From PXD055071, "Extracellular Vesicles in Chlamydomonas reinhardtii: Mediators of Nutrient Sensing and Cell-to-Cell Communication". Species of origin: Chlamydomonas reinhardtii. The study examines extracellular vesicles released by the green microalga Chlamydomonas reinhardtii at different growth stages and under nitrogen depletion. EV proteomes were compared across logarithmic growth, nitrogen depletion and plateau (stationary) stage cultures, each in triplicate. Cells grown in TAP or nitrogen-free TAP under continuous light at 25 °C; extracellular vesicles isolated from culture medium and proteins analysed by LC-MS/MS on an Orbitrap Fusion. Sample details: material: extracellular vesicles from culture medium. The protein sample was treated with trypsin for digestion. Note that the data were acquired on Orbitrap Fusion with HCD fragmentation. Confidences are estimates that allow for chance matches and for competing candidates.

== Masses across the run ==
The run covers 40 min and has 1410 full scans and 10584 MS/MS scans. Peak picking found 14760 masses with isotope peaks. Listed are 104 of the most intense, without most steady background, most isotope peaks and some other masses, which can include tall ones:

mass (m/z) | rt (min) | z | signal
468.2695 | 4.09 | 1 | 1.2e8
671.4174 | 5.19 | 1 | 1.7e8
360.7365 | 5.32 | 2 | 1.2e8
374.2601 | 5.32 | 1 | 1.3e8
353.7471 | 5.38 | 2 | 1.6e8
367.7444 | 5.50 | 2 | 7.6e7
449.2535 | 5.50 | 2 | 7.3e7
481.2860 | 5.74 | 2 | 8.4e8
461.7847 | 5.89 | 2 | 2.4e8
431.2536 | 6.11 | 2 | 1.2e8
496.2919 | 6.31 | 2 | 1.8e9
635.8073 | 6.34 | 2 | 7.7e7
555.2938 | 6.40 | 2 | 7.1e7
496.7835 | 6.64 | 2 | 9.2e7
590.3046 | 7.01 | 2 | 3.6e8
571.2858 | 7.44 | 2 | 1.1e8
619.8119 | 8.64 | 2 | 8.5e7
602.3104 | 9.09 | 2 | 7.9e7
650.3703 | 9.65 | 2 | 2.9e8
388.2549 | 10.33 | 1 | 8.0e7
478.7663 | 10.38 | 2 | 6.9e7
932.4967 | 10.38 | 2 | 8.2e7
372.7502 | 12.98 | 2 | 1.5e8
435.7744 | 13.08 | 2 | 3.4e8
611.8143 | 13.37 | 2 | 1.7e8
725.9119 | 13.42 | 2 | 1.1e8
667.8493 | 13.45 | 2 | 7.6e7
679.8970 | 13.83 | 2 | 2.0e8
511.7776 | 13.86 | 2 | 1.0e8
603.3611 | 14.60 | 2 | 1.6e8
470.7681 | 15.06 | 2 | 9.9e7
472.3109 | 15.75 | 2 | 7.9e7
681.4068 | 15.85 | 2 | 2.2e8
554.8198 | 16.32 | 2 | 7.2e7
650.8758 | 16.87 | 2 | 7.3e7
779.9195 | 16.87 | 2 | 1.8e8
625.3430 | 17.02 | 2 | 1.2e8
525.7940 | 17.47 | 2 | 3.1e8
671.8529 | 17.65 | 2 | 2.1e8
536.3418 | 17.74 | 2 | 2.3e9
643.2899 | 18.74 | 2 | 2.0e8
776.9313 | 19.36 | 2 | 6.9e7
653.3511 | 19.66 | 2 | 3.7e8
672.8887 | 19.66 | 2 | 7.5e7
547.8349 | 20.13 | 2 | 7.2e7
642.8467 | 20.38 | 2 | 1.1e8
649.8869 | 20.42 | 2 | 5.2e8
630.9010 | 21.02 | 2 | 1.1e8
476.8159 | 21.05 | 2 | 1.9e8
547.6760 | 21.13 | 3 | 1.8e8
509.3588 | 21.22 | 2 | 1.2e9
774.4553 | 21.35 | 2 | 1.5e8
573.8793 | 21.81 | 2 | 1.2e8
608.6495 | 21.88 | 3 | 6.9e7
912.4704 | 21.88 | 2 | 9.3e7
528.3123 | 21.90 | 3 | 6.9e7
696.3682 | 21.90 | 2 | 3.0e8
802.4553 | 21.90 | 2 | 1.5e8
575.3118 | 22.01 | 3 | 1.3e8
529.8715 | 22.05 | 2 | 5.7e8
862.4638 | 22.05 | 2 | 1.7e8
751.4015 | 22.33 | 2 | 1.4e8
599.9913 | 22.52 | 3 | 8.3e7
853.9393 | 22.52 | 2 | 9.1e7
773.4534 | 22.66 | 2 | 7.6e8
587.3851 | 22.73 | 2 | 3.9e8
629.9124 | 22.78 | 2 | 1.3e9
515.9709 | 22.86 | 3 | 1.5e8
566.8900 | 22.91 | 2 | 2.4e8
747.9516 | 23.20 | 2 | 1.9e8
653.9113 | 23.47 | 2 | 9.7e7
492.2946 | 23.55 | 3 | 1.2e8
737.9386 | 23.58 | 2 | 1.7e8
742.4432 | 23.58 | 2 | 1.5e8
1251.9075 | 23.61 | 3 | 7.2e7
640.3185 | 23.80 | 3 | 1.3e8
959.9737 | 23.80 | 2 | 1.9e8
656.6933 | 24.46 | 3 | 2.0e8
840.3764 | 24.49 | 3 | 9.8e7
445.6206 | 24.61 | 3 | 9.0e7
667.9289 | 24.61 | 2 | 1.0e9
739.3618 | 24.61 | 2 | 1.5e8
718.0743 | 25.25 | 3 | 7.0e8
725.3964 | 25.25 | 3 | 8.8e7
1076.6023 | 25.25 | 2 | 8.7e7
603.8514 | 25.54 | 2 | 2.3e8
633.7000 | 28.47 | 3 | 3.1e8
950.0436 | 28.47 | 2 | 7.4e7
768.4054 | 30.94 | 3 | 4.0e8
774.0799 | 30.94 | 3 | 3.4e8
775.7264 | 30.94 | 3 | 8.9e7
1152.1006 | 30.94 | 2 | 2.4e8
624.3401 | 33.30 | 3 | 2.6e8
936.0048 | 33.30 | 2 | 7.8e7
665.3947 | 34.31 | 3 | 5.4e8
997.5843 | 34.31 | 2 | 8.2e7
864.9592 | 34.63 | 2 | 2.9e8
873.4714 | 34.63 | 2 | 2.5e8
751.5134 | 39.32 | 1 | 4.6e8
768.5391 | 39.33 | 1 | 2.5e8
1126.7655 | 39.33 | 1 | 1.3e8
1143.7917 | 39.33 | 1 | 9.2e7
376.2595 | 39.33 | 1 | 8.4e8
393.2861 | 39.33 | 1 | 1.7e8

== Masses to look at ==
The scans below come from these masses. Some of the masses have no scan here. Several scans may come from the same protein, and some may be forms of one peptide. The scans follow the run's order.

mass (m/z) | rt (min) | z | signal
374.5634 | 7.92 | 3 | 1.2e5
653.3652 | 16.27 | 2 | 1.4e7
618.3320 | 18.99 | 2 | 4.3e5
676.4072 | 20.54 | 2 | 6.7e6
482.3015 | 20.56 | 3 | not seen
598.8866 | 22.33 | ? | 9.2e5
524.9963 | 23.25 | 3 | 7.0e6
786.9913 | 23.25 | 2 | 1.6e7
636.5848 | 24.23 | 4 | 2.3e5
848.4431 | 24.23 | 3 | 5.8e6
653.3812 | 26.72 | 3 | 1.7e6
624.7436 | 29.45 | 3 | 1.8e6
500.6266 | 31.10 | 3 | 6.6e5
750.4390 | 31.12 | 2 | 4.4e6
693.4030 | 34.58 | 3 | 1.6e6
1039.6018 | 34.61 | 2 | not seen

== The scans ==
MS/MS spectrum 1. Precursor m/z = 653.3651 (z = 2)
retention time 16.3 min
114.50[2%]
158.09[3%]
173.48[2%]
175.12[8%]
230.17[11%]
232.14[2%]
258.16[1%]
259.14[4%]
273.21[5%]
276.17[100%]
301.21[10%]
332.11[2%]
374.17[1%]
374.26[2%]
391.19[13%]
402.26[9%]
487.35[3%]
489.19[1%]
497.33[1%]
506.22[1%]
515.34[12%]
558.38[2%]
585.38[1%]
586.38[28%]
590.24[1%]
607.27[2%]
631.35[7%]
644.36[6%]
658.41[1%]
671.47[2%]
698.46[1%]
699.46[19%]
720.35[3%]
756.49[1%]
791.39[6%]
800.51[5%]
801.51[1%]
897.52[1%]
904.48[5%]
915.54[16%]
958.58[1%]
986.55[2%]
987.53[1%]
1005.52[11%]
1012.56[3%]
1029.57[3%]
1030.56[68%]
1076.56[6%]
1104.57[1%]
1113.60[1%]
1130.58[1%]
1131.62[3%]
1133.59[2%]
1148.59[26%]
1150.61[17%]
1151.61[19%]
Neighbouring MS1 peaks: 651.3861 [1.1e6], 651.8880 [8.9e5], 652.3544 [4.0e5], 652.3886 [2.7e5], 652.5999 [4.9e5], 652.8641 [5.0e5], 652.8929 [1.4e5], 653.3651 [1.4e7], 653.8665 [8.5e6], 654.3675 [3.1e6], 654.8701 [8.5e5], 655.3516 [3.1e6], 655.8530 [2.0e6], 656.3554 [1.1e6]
Peak annotations:
m/z 276.17: y2
m/z 1030.56: b8
m/z 586.38: b4
m/z 699.46: b5
m/z 915.54: b7
m/z 391.19: y3
m/z 515.34: b3
m/z 1005.52: y9
m/z 230.17: tag ion
m/z 301.21: b1
m/z 402.26: b2
m/z 175.12: y1
m/z 644.36: precursor-H2O^2
m/z 791.39: y7
m/z 800.51: b6
m/z 273.21: a1
m/z 904.48: y8
m/z 259.14: y2-NH3
m/z 720.35: y6
m/z 1131.62: b9
m/z 158.09: y1-NH3
m/z 487.35: a3
m/z 1012.56: b8-H2O
m/z 607.27: y5
m/z 332.11: TDD internal
m/z 671.47: a5
m/z 558.38: a4
m/z 374.26: a2
m/z 590.24: y5-NH3
m/z 506.22: y4
m/z 497.33: b3-H2O
m/z 374.17: y3-NH3
m/z 258.16: y2-H2O
m/z 897.52: b7-H2O
m/z 1113.60: b9-H2O
m/z 489.19: y4-NH3
Rank 1: (+229.16)-ATLAITDDTR [99%]
Protein: Phosphoglycerate kinase, chloroplastic (P41758)

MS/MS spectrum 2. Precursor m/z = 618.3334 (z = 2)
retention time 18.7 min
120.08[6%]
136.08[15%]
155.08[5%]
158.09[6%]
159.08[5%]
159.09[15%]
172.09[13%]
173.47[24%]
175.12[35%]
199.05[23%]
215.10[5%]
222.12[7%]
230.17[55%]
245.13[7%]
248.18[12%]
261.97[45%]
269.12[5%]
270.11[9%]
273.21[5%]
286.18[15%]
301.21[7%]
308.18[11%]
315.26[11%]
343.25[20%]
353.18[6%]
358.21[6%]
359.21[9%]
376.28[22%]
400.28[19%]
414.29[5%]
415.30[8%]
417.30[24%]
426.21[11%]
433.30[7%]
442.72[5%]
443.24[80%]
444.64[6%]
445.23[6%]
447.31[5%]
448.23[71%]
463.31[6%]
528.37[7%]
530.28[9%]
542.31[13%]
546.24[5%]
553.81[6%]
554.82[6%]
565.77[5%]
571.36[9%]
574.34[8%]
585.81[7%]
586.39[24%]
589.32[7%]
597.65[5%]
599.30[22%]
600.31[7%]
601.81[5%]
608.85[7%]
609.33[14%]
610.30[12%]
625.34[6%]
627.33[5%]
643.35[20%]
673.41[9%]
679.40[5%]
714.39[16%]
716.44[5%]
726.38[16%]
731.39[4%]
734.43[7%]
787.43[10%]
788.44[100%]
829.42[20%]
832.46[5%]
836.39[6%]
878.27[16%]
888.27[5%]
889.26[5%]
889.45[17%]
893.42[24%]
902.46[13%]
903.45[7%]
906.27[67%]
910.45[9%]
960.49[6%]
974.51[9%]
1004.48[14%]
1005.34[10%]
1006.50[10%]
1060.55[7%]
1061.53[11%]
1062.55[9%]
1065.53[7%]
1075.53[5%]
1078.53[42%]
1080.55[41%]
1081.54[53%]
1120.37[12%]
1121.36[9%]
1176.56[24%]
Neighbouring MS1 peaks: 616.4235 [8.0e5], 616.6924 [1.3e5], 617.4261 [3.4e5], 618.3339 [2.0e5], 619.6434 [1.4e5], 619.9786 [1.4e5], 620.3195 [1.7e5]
Peak annotations:
m/z 788.44: b6
m/z 448.23: y3
m/z 230.17: tag ion
m/z 175.12: y1
m/z 893.42: y8
m/z 343.25: b1
m/z 400.28: b2
m/z 159.09: imm(W)
m/z 609.33: precursor-H2O^2
m/z 315.26: a1
m/z 974.51: b7
m/z 673.41: b5
m/z 574.34: b4
m/z 245.13: y2-NH3
m/z 158.09: y1-NH3
m/z 836.39: y7
Rank 1: (+229.16)-LGSSVDWSR [99%]
Protein: valine--tRNA ligase (CHLRE_12g537100v5, A0A2K3D577)

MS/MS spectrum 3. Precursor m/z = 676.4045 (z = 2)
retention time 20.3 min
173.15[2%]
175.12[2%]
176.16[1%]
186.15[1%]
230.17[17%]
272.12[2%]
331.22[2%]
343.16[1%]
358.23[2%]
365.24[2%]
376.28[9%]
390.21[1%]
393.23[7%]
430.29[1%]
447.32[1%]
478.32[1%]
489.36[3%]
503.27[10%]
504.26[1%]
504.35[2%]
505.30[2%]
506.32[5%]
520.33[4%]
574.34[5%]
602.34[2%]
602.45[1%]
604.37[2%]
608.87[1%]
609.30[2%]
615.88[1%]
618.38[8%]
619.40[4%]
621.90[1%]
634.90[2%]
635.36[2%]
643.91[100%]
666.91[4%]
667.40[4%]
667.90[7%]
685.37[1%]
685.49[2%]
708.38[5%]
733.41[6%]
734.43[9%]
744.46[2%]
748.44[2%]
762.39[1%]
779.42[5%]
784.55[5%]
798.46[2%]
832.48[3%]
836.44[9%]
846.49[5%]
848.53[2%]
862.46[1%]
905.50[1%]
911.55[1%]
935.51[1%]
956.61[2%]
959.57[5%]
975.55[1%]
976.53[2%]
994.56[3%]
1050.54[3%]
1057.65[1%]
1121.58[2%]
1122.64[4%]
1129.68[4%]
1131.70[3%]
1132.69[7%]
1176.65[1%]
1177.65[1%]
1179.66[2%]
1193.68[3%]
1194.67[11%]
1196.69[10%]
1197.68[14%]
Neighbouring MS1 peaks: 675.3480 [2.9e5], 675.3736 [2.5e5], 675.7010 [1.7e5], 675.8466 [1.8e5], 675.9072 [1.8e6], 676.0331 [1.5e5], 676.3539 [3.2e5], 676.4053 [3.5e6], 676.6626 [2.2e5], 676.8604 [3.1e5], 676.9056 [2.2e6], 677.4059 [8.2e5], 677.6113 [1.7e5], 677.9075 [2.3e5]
Peak annotations:
m/z 230.17: tag ion
m/z 734.43: b4
m/z 376.28: y1
m/z 618.38: y4
m/z 393.23: b1
m/z 667.90: precursor-NH3^2
m/z 733.41: y5
m/z 506.32: b2
m/z 846.49: y6
m/z 959.57: y7
m/z 667.40: precursor-H2O^2
m/z 619.40: b3
m/z 365.24: a1
m/z 976.53: b7
m/z 343.16: LDN internal
m/z 905.50: b6
m/z 478.32: a2
m/z 447.32: y2
m/z 430.29: y2-NH3
Rank 1: (+229.16)-YLLDNGAK(+229.16) [99%]
Protein: Phosphoglycerate kinase, chloroplastic (P41758)
Probable second peptide in the scan: (+229.16)-TGDVM(+15.99)ILK(+229.16), charge 2, m/z 675.91; its peaks: y2 489.36, b3 503.27, b4 602.34, y3 602.45, b6 862.46, b7 975.55

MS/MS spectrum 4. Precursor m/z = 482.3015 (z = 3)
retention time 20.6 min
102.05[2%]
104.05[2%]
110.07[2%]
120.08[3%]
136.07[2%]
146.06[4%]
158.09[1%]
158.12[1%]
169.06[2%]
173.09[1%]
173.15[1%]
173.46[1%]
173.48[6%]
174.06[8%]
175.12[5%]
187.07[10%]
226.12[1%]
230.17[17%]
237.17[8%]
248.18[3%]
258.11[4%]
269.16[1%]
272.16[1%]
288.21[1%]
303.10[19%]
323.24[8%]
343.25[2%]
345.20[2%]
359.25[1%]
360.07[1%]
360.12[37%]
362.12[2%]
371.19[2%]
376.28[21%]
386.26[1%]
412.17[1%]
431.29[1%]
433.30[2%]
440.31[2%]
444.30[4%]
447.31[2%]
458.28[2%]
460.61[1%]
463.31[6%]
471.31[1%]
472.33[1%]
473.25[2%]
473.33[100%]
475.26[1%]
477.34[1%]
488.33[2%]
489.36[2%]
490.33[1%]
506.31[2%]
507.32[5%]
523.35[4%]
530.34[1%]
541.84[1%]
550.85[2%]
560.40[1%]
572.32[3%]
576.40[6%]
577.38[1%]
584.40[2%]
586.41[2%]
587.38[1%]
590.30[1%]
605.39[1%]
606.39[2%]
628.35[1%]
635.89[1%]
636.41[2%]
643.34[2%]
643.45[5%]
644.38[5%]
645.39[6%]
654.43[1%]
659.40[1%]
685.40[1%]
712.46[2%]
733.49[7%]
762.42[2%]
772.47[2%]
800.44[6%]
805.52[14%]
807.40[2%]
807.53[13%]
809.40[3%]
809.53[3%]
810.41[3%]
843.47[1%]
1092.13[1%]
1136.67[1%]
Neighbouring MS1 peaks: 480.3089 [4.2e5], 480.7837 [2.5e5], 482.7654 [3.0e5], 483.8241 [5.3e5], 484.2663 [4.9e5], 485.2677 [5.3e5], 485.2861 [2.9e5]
Peak annotations:
m/z 230.17: tag ion
m/z 323.24: y3^2
m/z 800.44: b5
m/z 175.12: y1
m/z 572.32: b3
m/z 458.28: b2
m/z 550.85: y7^2
m/z 345.20: b1
m/z 635.89: b7^2
m/z 685.40: b4
m/z 158.09: y1-NH3
Rank 1: (+229.16)-DINLDIK(+229.16)R [90%]
Protein: valine--tRNA ligase (CHLRE_12g537100v5, A0A2K3D577)

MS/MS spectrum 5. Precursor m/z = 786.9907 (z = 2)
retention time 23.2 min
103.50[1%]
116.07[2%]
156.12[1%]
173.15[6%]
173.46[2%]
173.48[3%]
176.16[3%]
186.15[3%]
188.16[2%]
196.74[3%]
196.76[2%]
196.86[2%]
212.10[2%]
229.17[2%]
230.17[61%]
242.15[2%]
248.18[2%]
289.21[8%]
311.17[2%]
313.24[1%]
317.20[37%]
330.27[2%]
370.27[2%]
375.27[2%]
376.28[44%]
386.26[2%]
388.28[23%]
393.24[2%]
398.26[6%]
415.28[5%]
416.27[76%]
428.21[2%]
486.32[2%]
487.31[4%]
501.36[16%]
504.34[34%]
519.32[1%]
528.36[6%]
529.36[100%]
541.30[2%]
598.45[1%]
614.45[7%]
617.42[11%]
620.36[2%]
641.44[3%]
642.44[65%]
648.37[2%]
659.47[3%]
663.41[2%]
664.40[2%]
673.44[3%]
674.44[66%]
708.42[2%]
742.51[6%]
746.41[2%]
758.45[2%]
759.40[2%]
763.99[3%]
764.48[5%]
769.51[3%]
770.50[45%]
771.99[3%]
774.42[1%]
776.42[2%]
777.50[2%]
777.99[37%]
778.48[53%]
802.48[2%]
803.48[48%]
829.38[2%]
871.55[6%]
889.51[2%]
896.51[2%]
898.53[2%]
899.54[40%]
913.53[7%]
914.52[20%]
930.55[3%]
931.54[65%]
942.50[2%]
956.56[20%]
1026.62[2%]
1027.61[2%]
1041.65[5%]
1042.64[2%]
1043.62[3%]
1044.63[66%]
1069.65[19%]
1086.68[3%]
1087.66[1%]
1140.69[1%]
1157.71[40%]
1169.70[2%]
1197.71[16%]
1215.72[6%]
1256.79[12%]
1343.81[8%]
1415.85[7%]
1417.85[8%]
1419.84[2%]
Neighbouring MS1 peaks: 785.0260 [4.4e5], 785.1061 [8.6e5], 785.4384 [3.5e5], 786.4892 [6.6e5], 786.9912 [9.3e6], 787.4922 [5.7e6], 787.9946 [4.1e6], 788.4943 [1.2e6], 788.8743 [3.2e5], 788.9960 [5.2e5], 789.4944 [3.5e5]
Peak annotations:
m/z 529.36: b3
m/z 416.27: b2
m/z 1044.63: y7
m/z 674.44: y4
m/z 642.44: b4
m/z 931.54: y6
m/z 230.17: tag ion
m/z 778.48: precursor-NH3^2
m/z 803.48: y5
m/z 770.50: b5
m/z 376.28: y1
m/z 899.54: b6
m/z 1157.71: y8
m/z 777.99: precursor-H2O^2
m/z 317.20: b1
m/z 504.34: y2
m/z 388.28: a2
m/z 914.52: y6-NH3
m/z 956.56: b7
m/z 1069.65: b8
m/z 1197.71: b9
m/z 501.36: a3
m/z 1256.79: y9
m/z 617.42: y3
m/z 289.21: a1
m/z 614.45: a4
m/z 913.53: y6-H2O
m/z 398.26: b2-H2O
m/z 871.55: a6
m/z 1041.65: a8
m/z 487.31: y2-NH3
m/z 1027.61: y7-NH3
m/z 1026.62: y7-H2O
m/z 242.15: IQ internal
m/z 428.21: IQEG internal
m/z 1140.69: y8-NH3
Rank 1: (+229.16)-SVIIQEGLQK(+229.16) [99%]
Protein: Carbonic anhydrase (Cah6, Q6S7R9)

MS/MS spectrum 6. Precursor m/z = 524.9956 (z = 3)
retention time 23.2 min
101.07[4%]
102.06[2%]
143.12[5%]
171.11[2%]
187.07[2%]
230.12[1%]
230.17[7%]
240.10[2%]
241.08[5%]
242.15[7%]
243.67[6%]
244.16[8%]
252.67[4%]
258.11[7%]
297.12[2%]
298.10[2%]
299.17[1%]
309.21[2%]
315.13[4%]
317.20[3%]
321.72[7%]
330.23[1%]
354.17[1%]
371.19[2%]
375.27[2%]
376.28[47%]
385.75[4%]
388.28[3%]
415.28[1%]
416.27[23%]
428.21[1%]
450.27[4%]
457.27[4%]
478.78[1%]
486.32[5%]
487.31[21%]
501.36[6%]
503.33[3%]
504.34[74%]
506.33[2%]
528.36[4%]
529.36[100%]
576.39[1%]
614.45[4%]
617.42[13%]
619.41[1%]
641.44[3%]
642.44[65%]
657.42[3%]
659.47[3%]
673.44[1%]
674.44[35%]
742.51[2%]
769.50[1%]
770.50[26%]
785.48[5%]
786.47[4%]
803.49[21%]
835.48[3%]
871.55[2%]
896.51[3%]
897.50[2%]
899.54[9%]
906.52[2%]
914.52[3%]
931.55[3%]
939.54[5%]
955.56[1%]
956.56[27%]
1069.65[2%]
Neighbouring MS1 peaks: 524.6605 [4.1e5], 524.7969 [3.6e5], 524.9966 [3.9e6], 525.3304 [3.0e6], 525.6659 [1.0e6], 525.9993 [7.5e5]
Same neutral mass as scan 5, in a different charge state and at about the same time. The peaks in common include scan 5's b7, b8, y1, y2, y3, y4, y5 and y6.
Peak annotations:
m/z 529.36: b3
m/z 504.34: y2
m/z 642.44: b4
m/z 376.28: y1
m/z 674.44: y4
m/z 956.56: b7
m/z 770.50: b5
m/z 416.27: b2
m/z 803.49: y5
m/z 487.31: y2-NH3
m/z 617.42: y3
m/z 899.54: b6
m/z 244.16: y2-NH3^2
m/z 258.11: QE internal
m/z 230.17: tag ion
m/z 242.15: IQ internal
m/z 501.36: a3
m/z 486.32: y2-H2O
m/z 143.12: GL-CO internal
m/z 785.48: y5-H2O
m/z 939.54: b7-NH3
m/z 252.67: y2^2
m/z 101.07: imm(Q)
m/z 315.13: QEG internal
m/z 614.45: a4
m/z 457.27: y6-H2O^2
m/z 914.52: y6-NH3
m/z 657.42: y4-NH3
m/z 317.20: b1
m/z 931.55: y6
m/z 388.28: a2
m/z 742.51: a5
m/z 102.06: imm(E)
m/z 187.07: EG internal
m/z 1069.65: b8
m/z 309.21: y3^2
m/z 171.11: GL internal
m/z 371.19: IQE internal
m/z 297.12: QEG-H2O internal
m/z 240.10: QE-H2O internal
m/z 871.55: a6
m/z 230.12: QE-CO internal
m/z 428.21: IQEG internal
m/z 299.17: GLQ internal
Rank 1: (+229.16)-SVIIQEGLQK(+229.16) [99%]
Protein: Carbonic anhydrase (Cah6, Q6S7R9)

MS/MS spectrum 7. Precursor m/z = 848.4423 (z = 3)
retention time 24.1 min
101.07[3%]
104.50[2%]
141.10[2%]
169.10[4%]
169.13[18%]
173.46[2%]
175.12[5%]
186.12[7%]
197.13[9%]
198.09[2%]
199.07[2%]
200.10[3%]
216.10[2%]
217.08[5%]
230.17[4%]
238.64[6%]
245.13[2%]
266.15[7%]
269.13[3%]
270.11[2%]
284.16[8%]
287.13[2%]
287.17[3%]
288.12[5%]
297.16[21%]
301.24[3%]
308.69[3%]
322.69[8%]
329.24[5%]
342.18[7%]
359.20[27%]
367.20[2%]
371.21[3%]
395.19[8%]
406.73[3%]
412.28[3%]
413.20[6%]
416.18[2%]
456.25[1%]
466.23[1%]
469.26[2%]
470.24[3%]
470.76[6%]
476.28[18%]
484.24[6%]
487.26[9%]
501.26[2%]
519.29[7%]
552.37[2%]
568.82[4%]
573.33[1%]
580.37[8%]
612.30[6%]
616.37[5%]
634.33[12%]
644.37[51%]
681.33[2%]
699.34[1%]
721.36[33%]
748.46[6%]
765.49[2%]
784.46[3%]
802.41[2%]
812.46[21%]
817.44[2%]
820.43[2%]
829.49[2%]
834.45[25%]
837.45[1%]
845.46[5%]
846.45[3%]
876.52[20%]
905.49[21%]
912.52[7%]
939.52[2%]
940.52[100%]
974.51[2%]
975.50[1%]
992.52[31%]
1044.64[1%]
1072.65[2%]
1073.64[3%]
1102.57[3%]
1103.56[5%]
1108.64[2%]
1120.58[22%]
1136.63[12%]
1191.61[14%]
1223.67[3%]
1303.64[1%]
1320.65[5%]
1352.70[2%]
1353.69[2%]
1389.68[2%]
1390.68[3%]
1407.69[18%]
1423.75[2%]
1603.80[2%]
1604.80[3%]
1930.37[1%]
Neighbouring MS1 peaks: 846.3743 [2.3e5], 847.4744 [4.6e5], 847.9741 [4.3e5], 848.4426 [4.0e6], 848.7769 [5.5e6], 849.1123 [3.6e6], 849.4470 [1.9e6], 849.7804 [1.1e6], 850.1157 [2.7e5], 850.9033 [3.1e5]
Peak annotations:
m/z 940.52: b7
m/z 644.37: b4
m/z 721.36: y6
m/z 992.52: y9
m/z 359.20: y3
m/z 834.45: y7
m/z 1120.58: y10
m/z 905.49: y8
m/z 297.16: PAQ internal
m/z 812.46: b6
m/z 876.52: b7-CH4SO
m/z 476.28: b2
m/z 169.13: PV-CO internal
m/z 1407.69: y13
m/z 1191.61: y11
m/z 634.33: y5
m/z 1136.63: b9
m/z 197.13: PV internal
m/z 487.26: y4
m/z 284.16: PVS internal
m/z 580.37: b4-CH4SO
m/z 912.52: a7
m/z 266.15: PAP internal
m/z 342.18: y3-NH3
m/z 413.20: PVSE internal
m/z 484.24: PVSEA internal
m/z 612.30: PVSEAQ internal
m/z 748.46: b6-CH4SO
m/z 1320.65: y12
m/z 217.08: SE internal
m/z 175.12: y1
m/z 616.37: a4
m/z 329.24: b1
m/z 288.12: SEA internal
m/z 1103.56: y10-NH3
m/z 230.17: tag ion
m/z 169.10: PA internal
m/z 412.28: b2-CH4SO
m/z 101.07: imm(Q)
m/z 269.13: AQS-H2O internal
m/z 1223.67: b10
m/z 200.10: AQ internal
m/z 784.46: a6
m/z 1390.68: y13-H2O iso1
m/z 301.24: a1
m/z 1604.80: y15 iso1
m/z 470.24: y4-NH3
m/z 1102.57: y10-H2O
m/z 469.26: y4-H2O
m/z 287.13: AQS internal
m/z 416.18: SEAQ internal
m/z 1603.80: y15
m/z 1423.75: b12
m/z 1352.70: b11
m/z 1108.64: a9
m/z 1389.68: y13-H2O
m/z 141.10: PA-CO internal
m/z 216.10: QS internal
m/z 199.07: SE-H2O internal
m/z 198.09: QS-H2O internal
m/z 245.13: y2-NH3
m/z 802.41: y15^2
m/z 270.11: SEA-H2O internal
m/z 974.51: y9-H2O
m/z 573.33: b3
Rank 1: (+229.16)-VM(+15.99)PAPAQPVSEAQSAISFQPSR [99%]
Protein: Carbonic anhydrase (Cah6, Q6S7R9)

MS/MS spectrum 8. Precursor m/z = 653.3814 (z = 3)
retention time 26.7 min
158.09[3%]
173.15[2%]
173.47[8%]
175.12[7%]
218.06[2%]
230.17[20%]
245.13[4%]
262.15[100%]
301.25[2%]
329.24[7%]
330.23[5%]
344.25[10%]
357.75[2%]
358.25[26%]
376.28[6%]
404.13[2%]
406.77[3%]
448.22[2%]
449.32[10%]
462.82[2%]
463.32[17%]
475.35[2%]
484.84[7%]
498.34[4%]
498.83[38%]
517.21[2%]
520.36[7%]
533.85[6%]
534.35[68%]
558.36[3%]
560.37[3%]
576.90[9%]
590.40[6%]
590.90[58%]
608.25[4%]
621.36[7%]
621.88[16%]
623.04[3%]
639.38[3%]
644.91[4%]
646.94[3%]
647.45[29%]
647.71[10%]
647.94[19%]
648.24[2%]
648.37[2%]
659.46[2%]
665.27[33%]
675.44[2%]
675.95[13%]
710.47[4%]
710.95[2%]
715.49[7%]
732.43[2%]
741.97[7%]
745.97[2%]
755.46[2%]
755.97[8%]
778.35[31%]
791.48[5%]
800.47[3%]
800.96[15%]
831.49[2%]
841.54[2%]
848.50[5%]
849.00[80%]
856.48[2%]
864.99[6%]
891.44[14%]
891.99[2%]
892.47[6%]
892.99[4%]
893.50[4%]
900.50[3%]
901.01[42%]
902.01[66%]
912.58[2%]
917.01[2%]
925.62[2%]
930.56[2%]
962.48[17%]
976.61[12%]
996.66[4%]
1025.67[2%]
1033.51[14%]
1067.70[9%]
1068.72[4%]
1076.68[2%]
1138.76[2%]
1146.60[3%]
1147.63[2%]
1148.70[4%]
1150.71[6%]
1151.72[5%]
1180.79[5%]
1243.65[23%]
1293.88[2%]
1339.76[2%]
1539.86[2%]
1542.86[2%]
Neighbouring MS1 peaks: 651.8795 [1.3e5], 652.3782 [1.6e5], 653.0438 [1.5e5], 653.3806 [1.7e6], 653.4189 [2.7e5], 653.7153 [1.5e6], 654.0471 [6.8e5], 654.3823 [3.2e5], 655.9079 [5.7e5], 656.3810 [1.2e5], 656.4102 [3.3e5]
Peak annotations:
m/z 262.15: y2
m/z 849.00: b12^2
m/z 534.35: b6^2
m/z 590.90: b7^2
m/z 498.83: b5^2
m/z 665.27: y6
m/z 778.35: y7
m/z 358.25: b2^2
m/z 1243.65: y12
m/z 230.17: tag ion
m/z 962.48: y9
m/z 463.32: b4^2
m/z 800.96: y13^2
m/z 891.44: y8
m/z 1033.51: y10
m/z 675.95: b9^2
m/z 647.71: precursor-NH3^3
m/z 1067.70: b6
m/z 755.97: b10^2
m/z 175.12: y1
m/z 715.49: b2
m/z 1180.79: b7
m/z 330.23: a1
m/z 791.48: b11^2
m/z 245.13: y2-NH3
m/z 608.25: y5
m/z 996.66: b5
m/z 1146.60: y11
m/z 158.09: y1-NH3
m/z 406.77: b3^2
m/z 925.62: b4
m/z 404.13: GC(+57.02)AD internal
m/z 1293.88: b8
m/z 448.22: y4
m/z 648.24: y6-NH3
m/z 218.06: GC(+57.02) internal
Rank 1: (+229.16)-QK(+229.16)PLAAILGC(+57.02)ADSR [99%]
Protein: Carbonic anhydrase (Cah6, Q6S7R9)

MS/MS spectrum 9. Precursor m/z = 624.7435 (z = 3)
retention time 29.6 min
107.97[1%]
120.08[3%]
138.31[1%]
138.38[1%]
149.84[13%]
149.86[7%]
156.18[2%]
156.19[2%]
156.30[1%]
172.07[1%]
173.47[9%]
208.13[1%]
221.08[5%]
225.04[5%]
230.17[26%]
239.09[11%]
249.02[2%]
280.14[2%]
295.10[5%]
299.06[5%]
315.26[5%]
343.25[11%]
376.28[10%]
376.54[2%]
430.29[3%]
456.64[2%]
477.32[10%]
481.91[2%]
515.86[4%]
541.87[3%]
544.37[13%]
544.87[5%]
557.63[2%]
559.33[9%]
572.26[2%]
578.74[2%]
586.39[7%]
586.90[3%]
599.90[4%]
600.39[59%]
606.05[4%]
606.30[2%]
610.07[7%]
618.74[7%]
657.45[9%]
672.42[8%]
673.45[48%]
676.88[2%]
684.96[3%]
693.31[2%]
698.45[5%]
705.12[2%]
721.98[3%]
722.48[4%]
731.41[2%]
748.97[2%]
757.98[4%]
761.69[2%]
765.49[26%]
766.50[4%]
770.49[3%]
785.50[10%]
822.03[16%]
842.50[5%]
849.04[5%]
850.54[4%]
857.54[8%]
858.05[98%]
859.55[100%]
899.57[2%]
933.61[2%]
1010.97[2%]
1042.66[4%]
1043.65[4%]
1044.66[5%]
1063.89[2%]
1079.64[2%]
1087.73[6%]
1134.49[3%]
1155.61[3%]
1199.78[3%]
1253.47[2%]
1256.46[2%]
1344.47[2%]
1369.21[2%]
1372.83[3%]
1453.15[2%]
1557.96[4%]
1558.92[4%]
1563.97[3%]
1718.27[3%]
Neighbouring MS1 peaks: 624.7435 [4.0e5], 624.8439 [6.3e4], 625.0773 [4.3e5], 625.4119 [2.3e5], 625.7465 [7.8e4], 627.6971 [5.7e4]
Peak annotations:
m/z 600.39: b7^2
m/z 673.45: y4
m/z 765.49: y10^2
m/z 230.17: tag ion
m/z 544.37: y6^2
m/z 343.25: b1
m/z 376.28: y1
m/z 477.32: y2
m/z 785.50: b5
m/z 559.33: b3
m/z 657.45: y8^2
m/z 618.74: precursor-H2O^3
m/z 1087.73: y6
m/z 698.45: b9^2
m/z 315.26: a1
m/z 515.86: y5^2
m/z 722.48: y9^2 iso1
m/z 721.98: y9^2
m/z 1199.78: b7
m/z 430.29: b2
m/z 748.97: b10^2
Rank 1: (+229.16)-LSELLGK(+229.16)PVTK(+229.16) [99%]
Protein: Phosphoglycerate kinase, chloroplastic (P41758)

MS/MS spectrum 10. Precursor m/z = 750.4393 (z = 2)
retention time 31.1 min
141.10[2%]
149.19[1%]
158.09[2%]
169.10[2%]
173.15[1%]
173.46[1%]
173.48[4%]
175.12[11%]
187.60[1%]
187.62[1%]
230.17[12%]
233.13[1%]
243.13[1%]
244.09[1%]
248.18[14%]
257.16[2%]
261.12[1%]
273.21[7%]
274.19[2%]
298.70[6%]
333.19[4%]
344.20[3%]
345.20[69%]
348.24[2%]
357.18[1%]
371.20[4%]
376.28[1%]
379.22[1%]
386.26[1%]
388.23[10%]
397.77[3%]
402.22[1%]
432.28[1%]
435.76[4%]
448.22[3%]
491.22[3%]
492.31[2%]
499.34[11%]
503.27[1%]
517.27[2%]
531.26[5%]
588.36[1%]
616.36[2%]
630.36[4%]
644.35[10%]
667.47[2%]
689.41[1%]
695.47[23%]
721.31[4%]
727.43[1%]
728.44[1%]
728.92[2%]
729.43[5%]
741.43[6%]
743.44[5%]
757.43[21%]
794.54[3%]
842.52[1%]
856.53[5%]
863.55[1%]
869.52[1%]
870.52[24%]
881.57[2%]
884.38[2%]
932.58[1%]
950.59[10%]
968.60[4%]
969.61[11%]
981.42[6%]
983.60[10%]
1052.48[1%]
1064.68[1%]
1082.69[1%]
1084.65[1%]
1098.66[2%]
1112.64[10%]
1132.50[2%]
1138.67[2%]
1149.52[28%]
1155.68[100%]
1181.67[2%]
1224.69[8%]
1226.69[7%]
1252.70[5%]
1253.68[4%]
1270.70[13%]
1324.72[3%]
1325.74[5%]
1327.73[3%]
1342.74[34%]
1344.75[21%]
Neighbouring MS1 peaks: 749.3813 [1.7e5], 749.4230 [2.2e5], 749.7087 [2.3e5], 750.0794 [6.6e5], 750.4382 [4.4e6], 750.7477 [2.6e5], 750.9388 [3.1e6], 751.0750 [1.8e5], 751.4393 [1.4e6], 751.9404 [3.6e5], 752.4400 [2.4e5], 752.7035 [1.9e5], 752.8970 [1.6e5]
Peak annotations:
m/z 1155.68: y10
m/z 345.20: b1
m/z 870.52: b6
m/z 757.43: b5
m/z 230.17: tag ion
m/z 969.61: y8
m/z 175.12: y1
m/z 388.23: y3
m/z 644.35: b4
m/z 1112.64: b8
m/z 983.60: b7
m/z 1226.69: b9
m/z 741.43: precursor-H2O^2
m/z 743.44: y6
m/z 856.53: y7
m/z 1325.74: b10
m/z 531.26: b3
m/z 371.20: y3-NH3
m/z 630.36: y5
m/z 1098.66: y9
m/z 257.16: y2-NH3
m/z 158.09: y1-NH3
m/z 274.19: y2
m/z 616.36: a4
m/z 517.27: y4
m/z 357.18: LEN internal
m/z 243.13: EL internal
m/z 842.52: a6
m/z 244.09: EN internal
m/z 1084.65: a8
m/z 402.22: b2
m/z 503.27: a3
Rank 1: (+229.16)-N(+0.98)GELLLLENVR [99%]
Protein: a variant or close relative of Phosphoglycerate kinase, chloroplastic (P41758)

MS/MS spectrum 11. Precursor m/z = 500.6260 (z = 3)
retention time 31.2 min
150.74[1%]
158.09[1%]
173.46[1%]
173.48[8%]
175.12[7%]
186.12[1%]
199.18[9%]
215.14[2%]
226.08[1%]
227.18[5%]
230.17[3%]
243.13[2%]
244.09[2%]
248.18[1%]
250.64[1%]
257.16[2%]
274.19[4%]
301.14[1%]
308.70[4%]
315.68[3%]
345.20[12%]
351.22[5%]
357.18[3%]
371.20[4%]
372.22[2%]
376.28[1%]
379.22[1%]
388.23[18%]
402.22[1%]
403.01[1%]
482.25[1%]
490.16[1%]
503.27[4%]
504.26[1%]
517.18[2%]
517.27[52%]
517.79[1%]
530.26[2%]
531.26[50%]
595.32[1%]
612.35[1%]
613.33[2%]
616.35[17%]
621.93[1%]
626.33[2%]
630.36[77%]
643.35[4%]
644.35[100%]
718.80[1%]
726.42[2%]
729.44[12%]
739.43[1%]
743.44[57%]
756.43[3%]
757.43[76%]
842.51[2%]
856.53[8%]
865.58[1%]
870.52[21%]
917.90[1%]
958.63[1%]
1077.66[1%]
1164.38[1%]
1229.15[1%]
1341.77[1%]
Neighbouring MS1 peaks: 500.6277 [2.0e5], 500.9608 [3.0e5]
Same neutral mass as scan 10, at another charge and at about the same time. Recurring here: that scan's b6, y1, y2, y3, y4, y5, y6 and y7.
Peak annotations:
m/z 644.35: b4
m/z 630.36: y5
m/z 757.43: b5
m/z 743.44: y6
m/z 517.27: y4
m/z 531.26: b3
m/z 870.52: b6
m/z 388.23: y3
m/z 616.35: a4
m/z 345.20: b1
m/z 729.44: a5
m/z 199.18: LL-CO internal
m/z 856.53: y7
m/z 175.12: y1
m/z 227.18: LL internal
m/z 503.27: a3
m/z 274.19: y2
m/z 371.20: y3-NH3
m/z 357.18: LEN internal
m/z 230.17: tag ion
m/z 315.68: y5^2
m/z 613.33: y5-NH3
m/z 215.14: EL-CO internal
m/z 726.42: y6-NH3
m/z 372.22: y6^2
m/z 243.13: EL internal
m/z 257.16: y2-NH3
m/z 244.09: EN internal
m/z 626.33: b4-H2O
m/z 739.43: b5-H2O
m/z 612.35: y5-H2O
m/z 402.22: b2
m/z 158.09: y1-NH3
m/z 226.08: EN-H2O internal
Rank 1: (+229.16)-N(+0.98)GELLLLENVR [99%]
Protein: a variant or close relative of Phosphoglycerate kinase, chloroplastic (P41758)

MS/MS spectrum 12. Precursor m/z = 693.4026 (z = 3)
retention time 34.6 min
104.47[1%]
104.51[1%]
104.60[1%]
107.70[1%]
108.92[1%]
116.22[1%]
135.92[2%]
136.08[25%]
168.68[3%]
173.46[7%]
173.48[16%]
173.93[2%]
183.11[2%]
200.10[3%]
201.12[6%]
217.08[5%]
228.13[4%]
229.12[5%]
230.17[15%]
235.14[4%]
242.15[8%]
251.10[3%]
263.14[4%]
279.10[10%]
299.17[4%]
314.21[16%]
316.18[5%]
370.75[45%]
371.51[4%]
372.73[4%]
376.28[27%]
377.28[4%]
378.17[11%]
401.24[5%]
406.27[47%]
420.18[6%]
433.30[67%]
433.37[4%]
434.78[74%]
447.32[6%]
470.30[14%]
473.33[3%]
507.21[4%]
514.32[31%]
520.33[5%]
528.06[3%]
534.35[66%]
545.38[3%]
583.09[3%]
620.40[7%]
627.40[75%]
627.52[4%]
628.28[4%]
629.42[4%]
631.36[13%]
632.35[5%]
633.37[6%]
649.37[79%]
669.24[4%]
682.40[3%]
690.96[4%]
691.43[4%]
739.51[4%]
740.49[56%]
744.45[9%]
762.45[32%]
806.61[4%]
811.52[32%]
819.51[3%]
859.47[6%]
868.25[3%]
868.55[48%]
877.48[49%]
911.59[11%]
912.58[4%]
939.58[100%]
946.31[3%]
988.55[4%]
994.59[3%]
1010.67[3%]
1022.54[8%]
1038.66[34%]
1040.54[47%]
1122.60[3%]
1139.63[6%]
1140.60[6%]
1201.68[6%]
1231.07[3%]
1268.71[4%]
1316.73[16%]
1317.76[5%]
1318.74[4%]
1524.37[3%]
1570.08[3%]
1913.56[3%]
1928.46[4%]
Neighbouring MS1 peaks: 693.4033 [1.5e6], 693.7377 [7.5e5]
Peak annotations:
m/z 939.58: b8
m/z 649.37: y4
m/z 627.40: b4
m/z 433.30: y2
m/z 534.35: y3
m/z 740.49: b5
m/z 877.48: y6
m/z 868.55: b7
m/z 1040.54: y7
m/z 1038.66: b9
m/z 762.45: y5
m/z 811.52: b6
m/z 514.32: b3
m/z 376.28: y1
m/z 136.08: imm(Y)
m/z 1316.73: b11
m/z 230.17: tag ion
m/z 631.36: y4-H2O
m/z 911.59: a8
m/z 378.17: VYD internal
m/z 279.10: YD internal
m/z 744.45: y5-H2O
m/z 242.15: LAG internal
m/z 1022.54: y7-H2O
m/z 859.47: y6-H2O
m/z 201.12: DL-CO internal
m/z 1139.63: y8
m/z 229.12: DL internal
m/z 316.18: y4-H2O^2
m/z 632.35: y4-NH3
m/z 401.24: b2
m/z 217.08: DT internal
m/z 372.73: y5-H2O^2
m/z 263.14: VY internal
m/z 228.13: NL internal
m/z 299.17: AGAV internal
m/z 235.14: VY-CO internal
m/z 1122.60: y8-NH3
m/z 200.10: AGA internal
m/z 251.10: YD-CO internal
Rank 1: (+229.16)-GNLLLAGAVYDLDTGK(+229.16) [99%]
Protein: Carbonic anhydrase (Cah6, Q6S7R9)

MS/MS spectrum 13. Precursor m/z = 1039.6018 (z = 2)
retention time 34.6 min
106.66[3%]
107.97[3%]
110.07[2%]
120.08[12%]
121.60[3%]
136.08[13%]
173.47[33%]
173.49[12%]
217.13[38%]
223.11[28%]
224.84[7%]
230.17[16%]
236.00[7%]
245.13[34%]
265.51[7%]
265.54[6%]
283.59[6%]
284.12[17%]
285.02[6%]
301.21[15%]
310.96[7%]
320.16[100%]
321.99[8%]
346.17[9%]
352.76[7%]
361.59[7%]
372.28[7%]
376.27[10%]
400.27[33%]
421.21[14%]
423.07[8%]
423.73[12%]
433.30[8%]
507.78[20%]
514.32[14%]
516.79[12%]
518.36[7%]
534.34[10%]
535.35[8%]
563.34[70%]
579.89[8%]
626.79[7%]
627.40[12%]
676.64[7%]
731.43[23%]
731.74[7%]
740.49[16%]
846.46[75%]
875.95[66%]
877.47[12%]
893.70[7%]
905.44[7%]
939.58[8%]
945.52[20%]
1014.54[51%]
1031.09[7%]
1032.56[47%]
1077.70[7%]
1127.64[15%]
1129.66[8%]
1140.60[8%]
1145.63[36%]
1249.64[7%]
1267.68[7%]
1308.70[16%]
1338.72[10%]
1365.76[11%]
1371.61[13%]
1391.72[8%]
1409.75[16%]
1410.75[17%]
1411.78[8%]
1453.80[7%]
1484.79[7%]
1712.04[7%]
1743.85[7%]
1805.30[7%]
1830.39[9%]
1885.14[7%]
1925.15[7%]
The same neutral mass as scan 12, at another charge and at about the same time. The peaks in common include that scan's b3, b4, b5, b8, y1, y2, y3 and y6.
Peak annotations:
m/z 740.49: b5
m/z 230.17: tag ion
m/z 514.32: b3
m/z 136.08: imm(Y)
m/z 877.47: y6
m/z 627.40: b4
m/z 1338.72: y11
m/z 534.34: y3
m/z 376.27: y1
m/z 939.58: b8
m/z 433.30: y2
m/z 1031.09: precursor-NH3^2
m/z 1267.68: y10
m/z 1249.64: y10-H2O
Rank 1: (+229.16)-GNLLLAGAVYDLDTGK(+229.16) [90%]
Protein: Carbonic anhydrase (Cah6, Q6S7R9)

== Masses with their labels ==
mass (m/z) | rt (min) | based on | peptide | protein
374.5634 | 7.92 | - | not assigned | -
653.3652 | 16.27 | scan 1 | (+229.16)-ATLAITDDTR | Phosphoglycerate kinase, chloroplastic (P41758)
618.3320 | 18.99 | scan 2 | (+229.16)-LGSSVDWSR | valine--tRNA ligase (A0A2K3D577)
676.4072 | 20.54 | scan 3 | (+229.16)-YLLDNGAK(+229.16) | Phosphoglycerate kinase, chloroplastic (P41758)
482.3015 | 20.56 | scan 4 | (+229.16)-DINLDIK(+229.16)R | valine--tRNA ligase (A0A2K3D577)
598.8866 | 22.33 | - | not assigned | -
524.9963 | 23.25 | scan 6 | (+229.16)-SVIIQEGLQK(+229.16) | Cah6
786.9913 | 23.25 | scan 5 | (+229.16)-SVIIQEGLQK(+229.16) | Cah6
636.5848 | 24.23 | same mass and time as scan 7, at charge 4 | (+229.16)-VM(+15.99)PAPAQPVSEAQSAISFQPSR | Cah6
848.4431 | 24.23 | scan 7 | (+229.16)-VM(+15.99)PAPAQPVSEAQSAISFQPSR | Cah6
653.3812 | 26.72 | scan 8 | (+229.16)-QK(+229.16)PLAAILGC(+57.02)ADSR | Cah6
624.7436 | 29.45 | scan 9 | (+229.16)-LSELLGK(+229.16)PVTK(+229.16) | Phosphoglycerate kinase, chloroplastic (P41758)
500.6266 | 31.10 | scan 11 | (+229.16)-N(+0.98)GELLLLENVR | a variant or close relative of Phosphoglycerate kinase, chloroplastic (P41758)
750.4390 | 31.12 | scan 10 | (+229.16)-N(+0.98)GELLLLENVR | a variant or close relative of Phosphoglycerate kinase, chloroplastic (P41758)
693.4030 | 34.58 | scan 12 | (+229.16)-GNLLLAGAVYDLDTGK(+229.16) | Cah6
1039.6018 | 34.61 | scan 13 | (+229.16)-GNLLLAGAVYDLDTGK(+229.16) | Cah6

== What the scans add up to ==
- Scans 1, 3, 9, 10 and 11: 4 peptides of Phosphoglycerate kinase, chloroplastic (P41758) or of its close relatives.
- Scans 2 and 4: 2 peptides of valine--tRNA ligase (CHLRE_12g537100v5, A0A2K3D577). These scans cover residues 456-464 and 961-968 of its 1299 residues.
- Scans 5, 6, 7, 8, 12 and 13: 4 peptides of Carbonic anhydrase (Cah6, Q6S7R9). These scans cover residues 19-40, 94-107 and 226-251 of its 264 residues.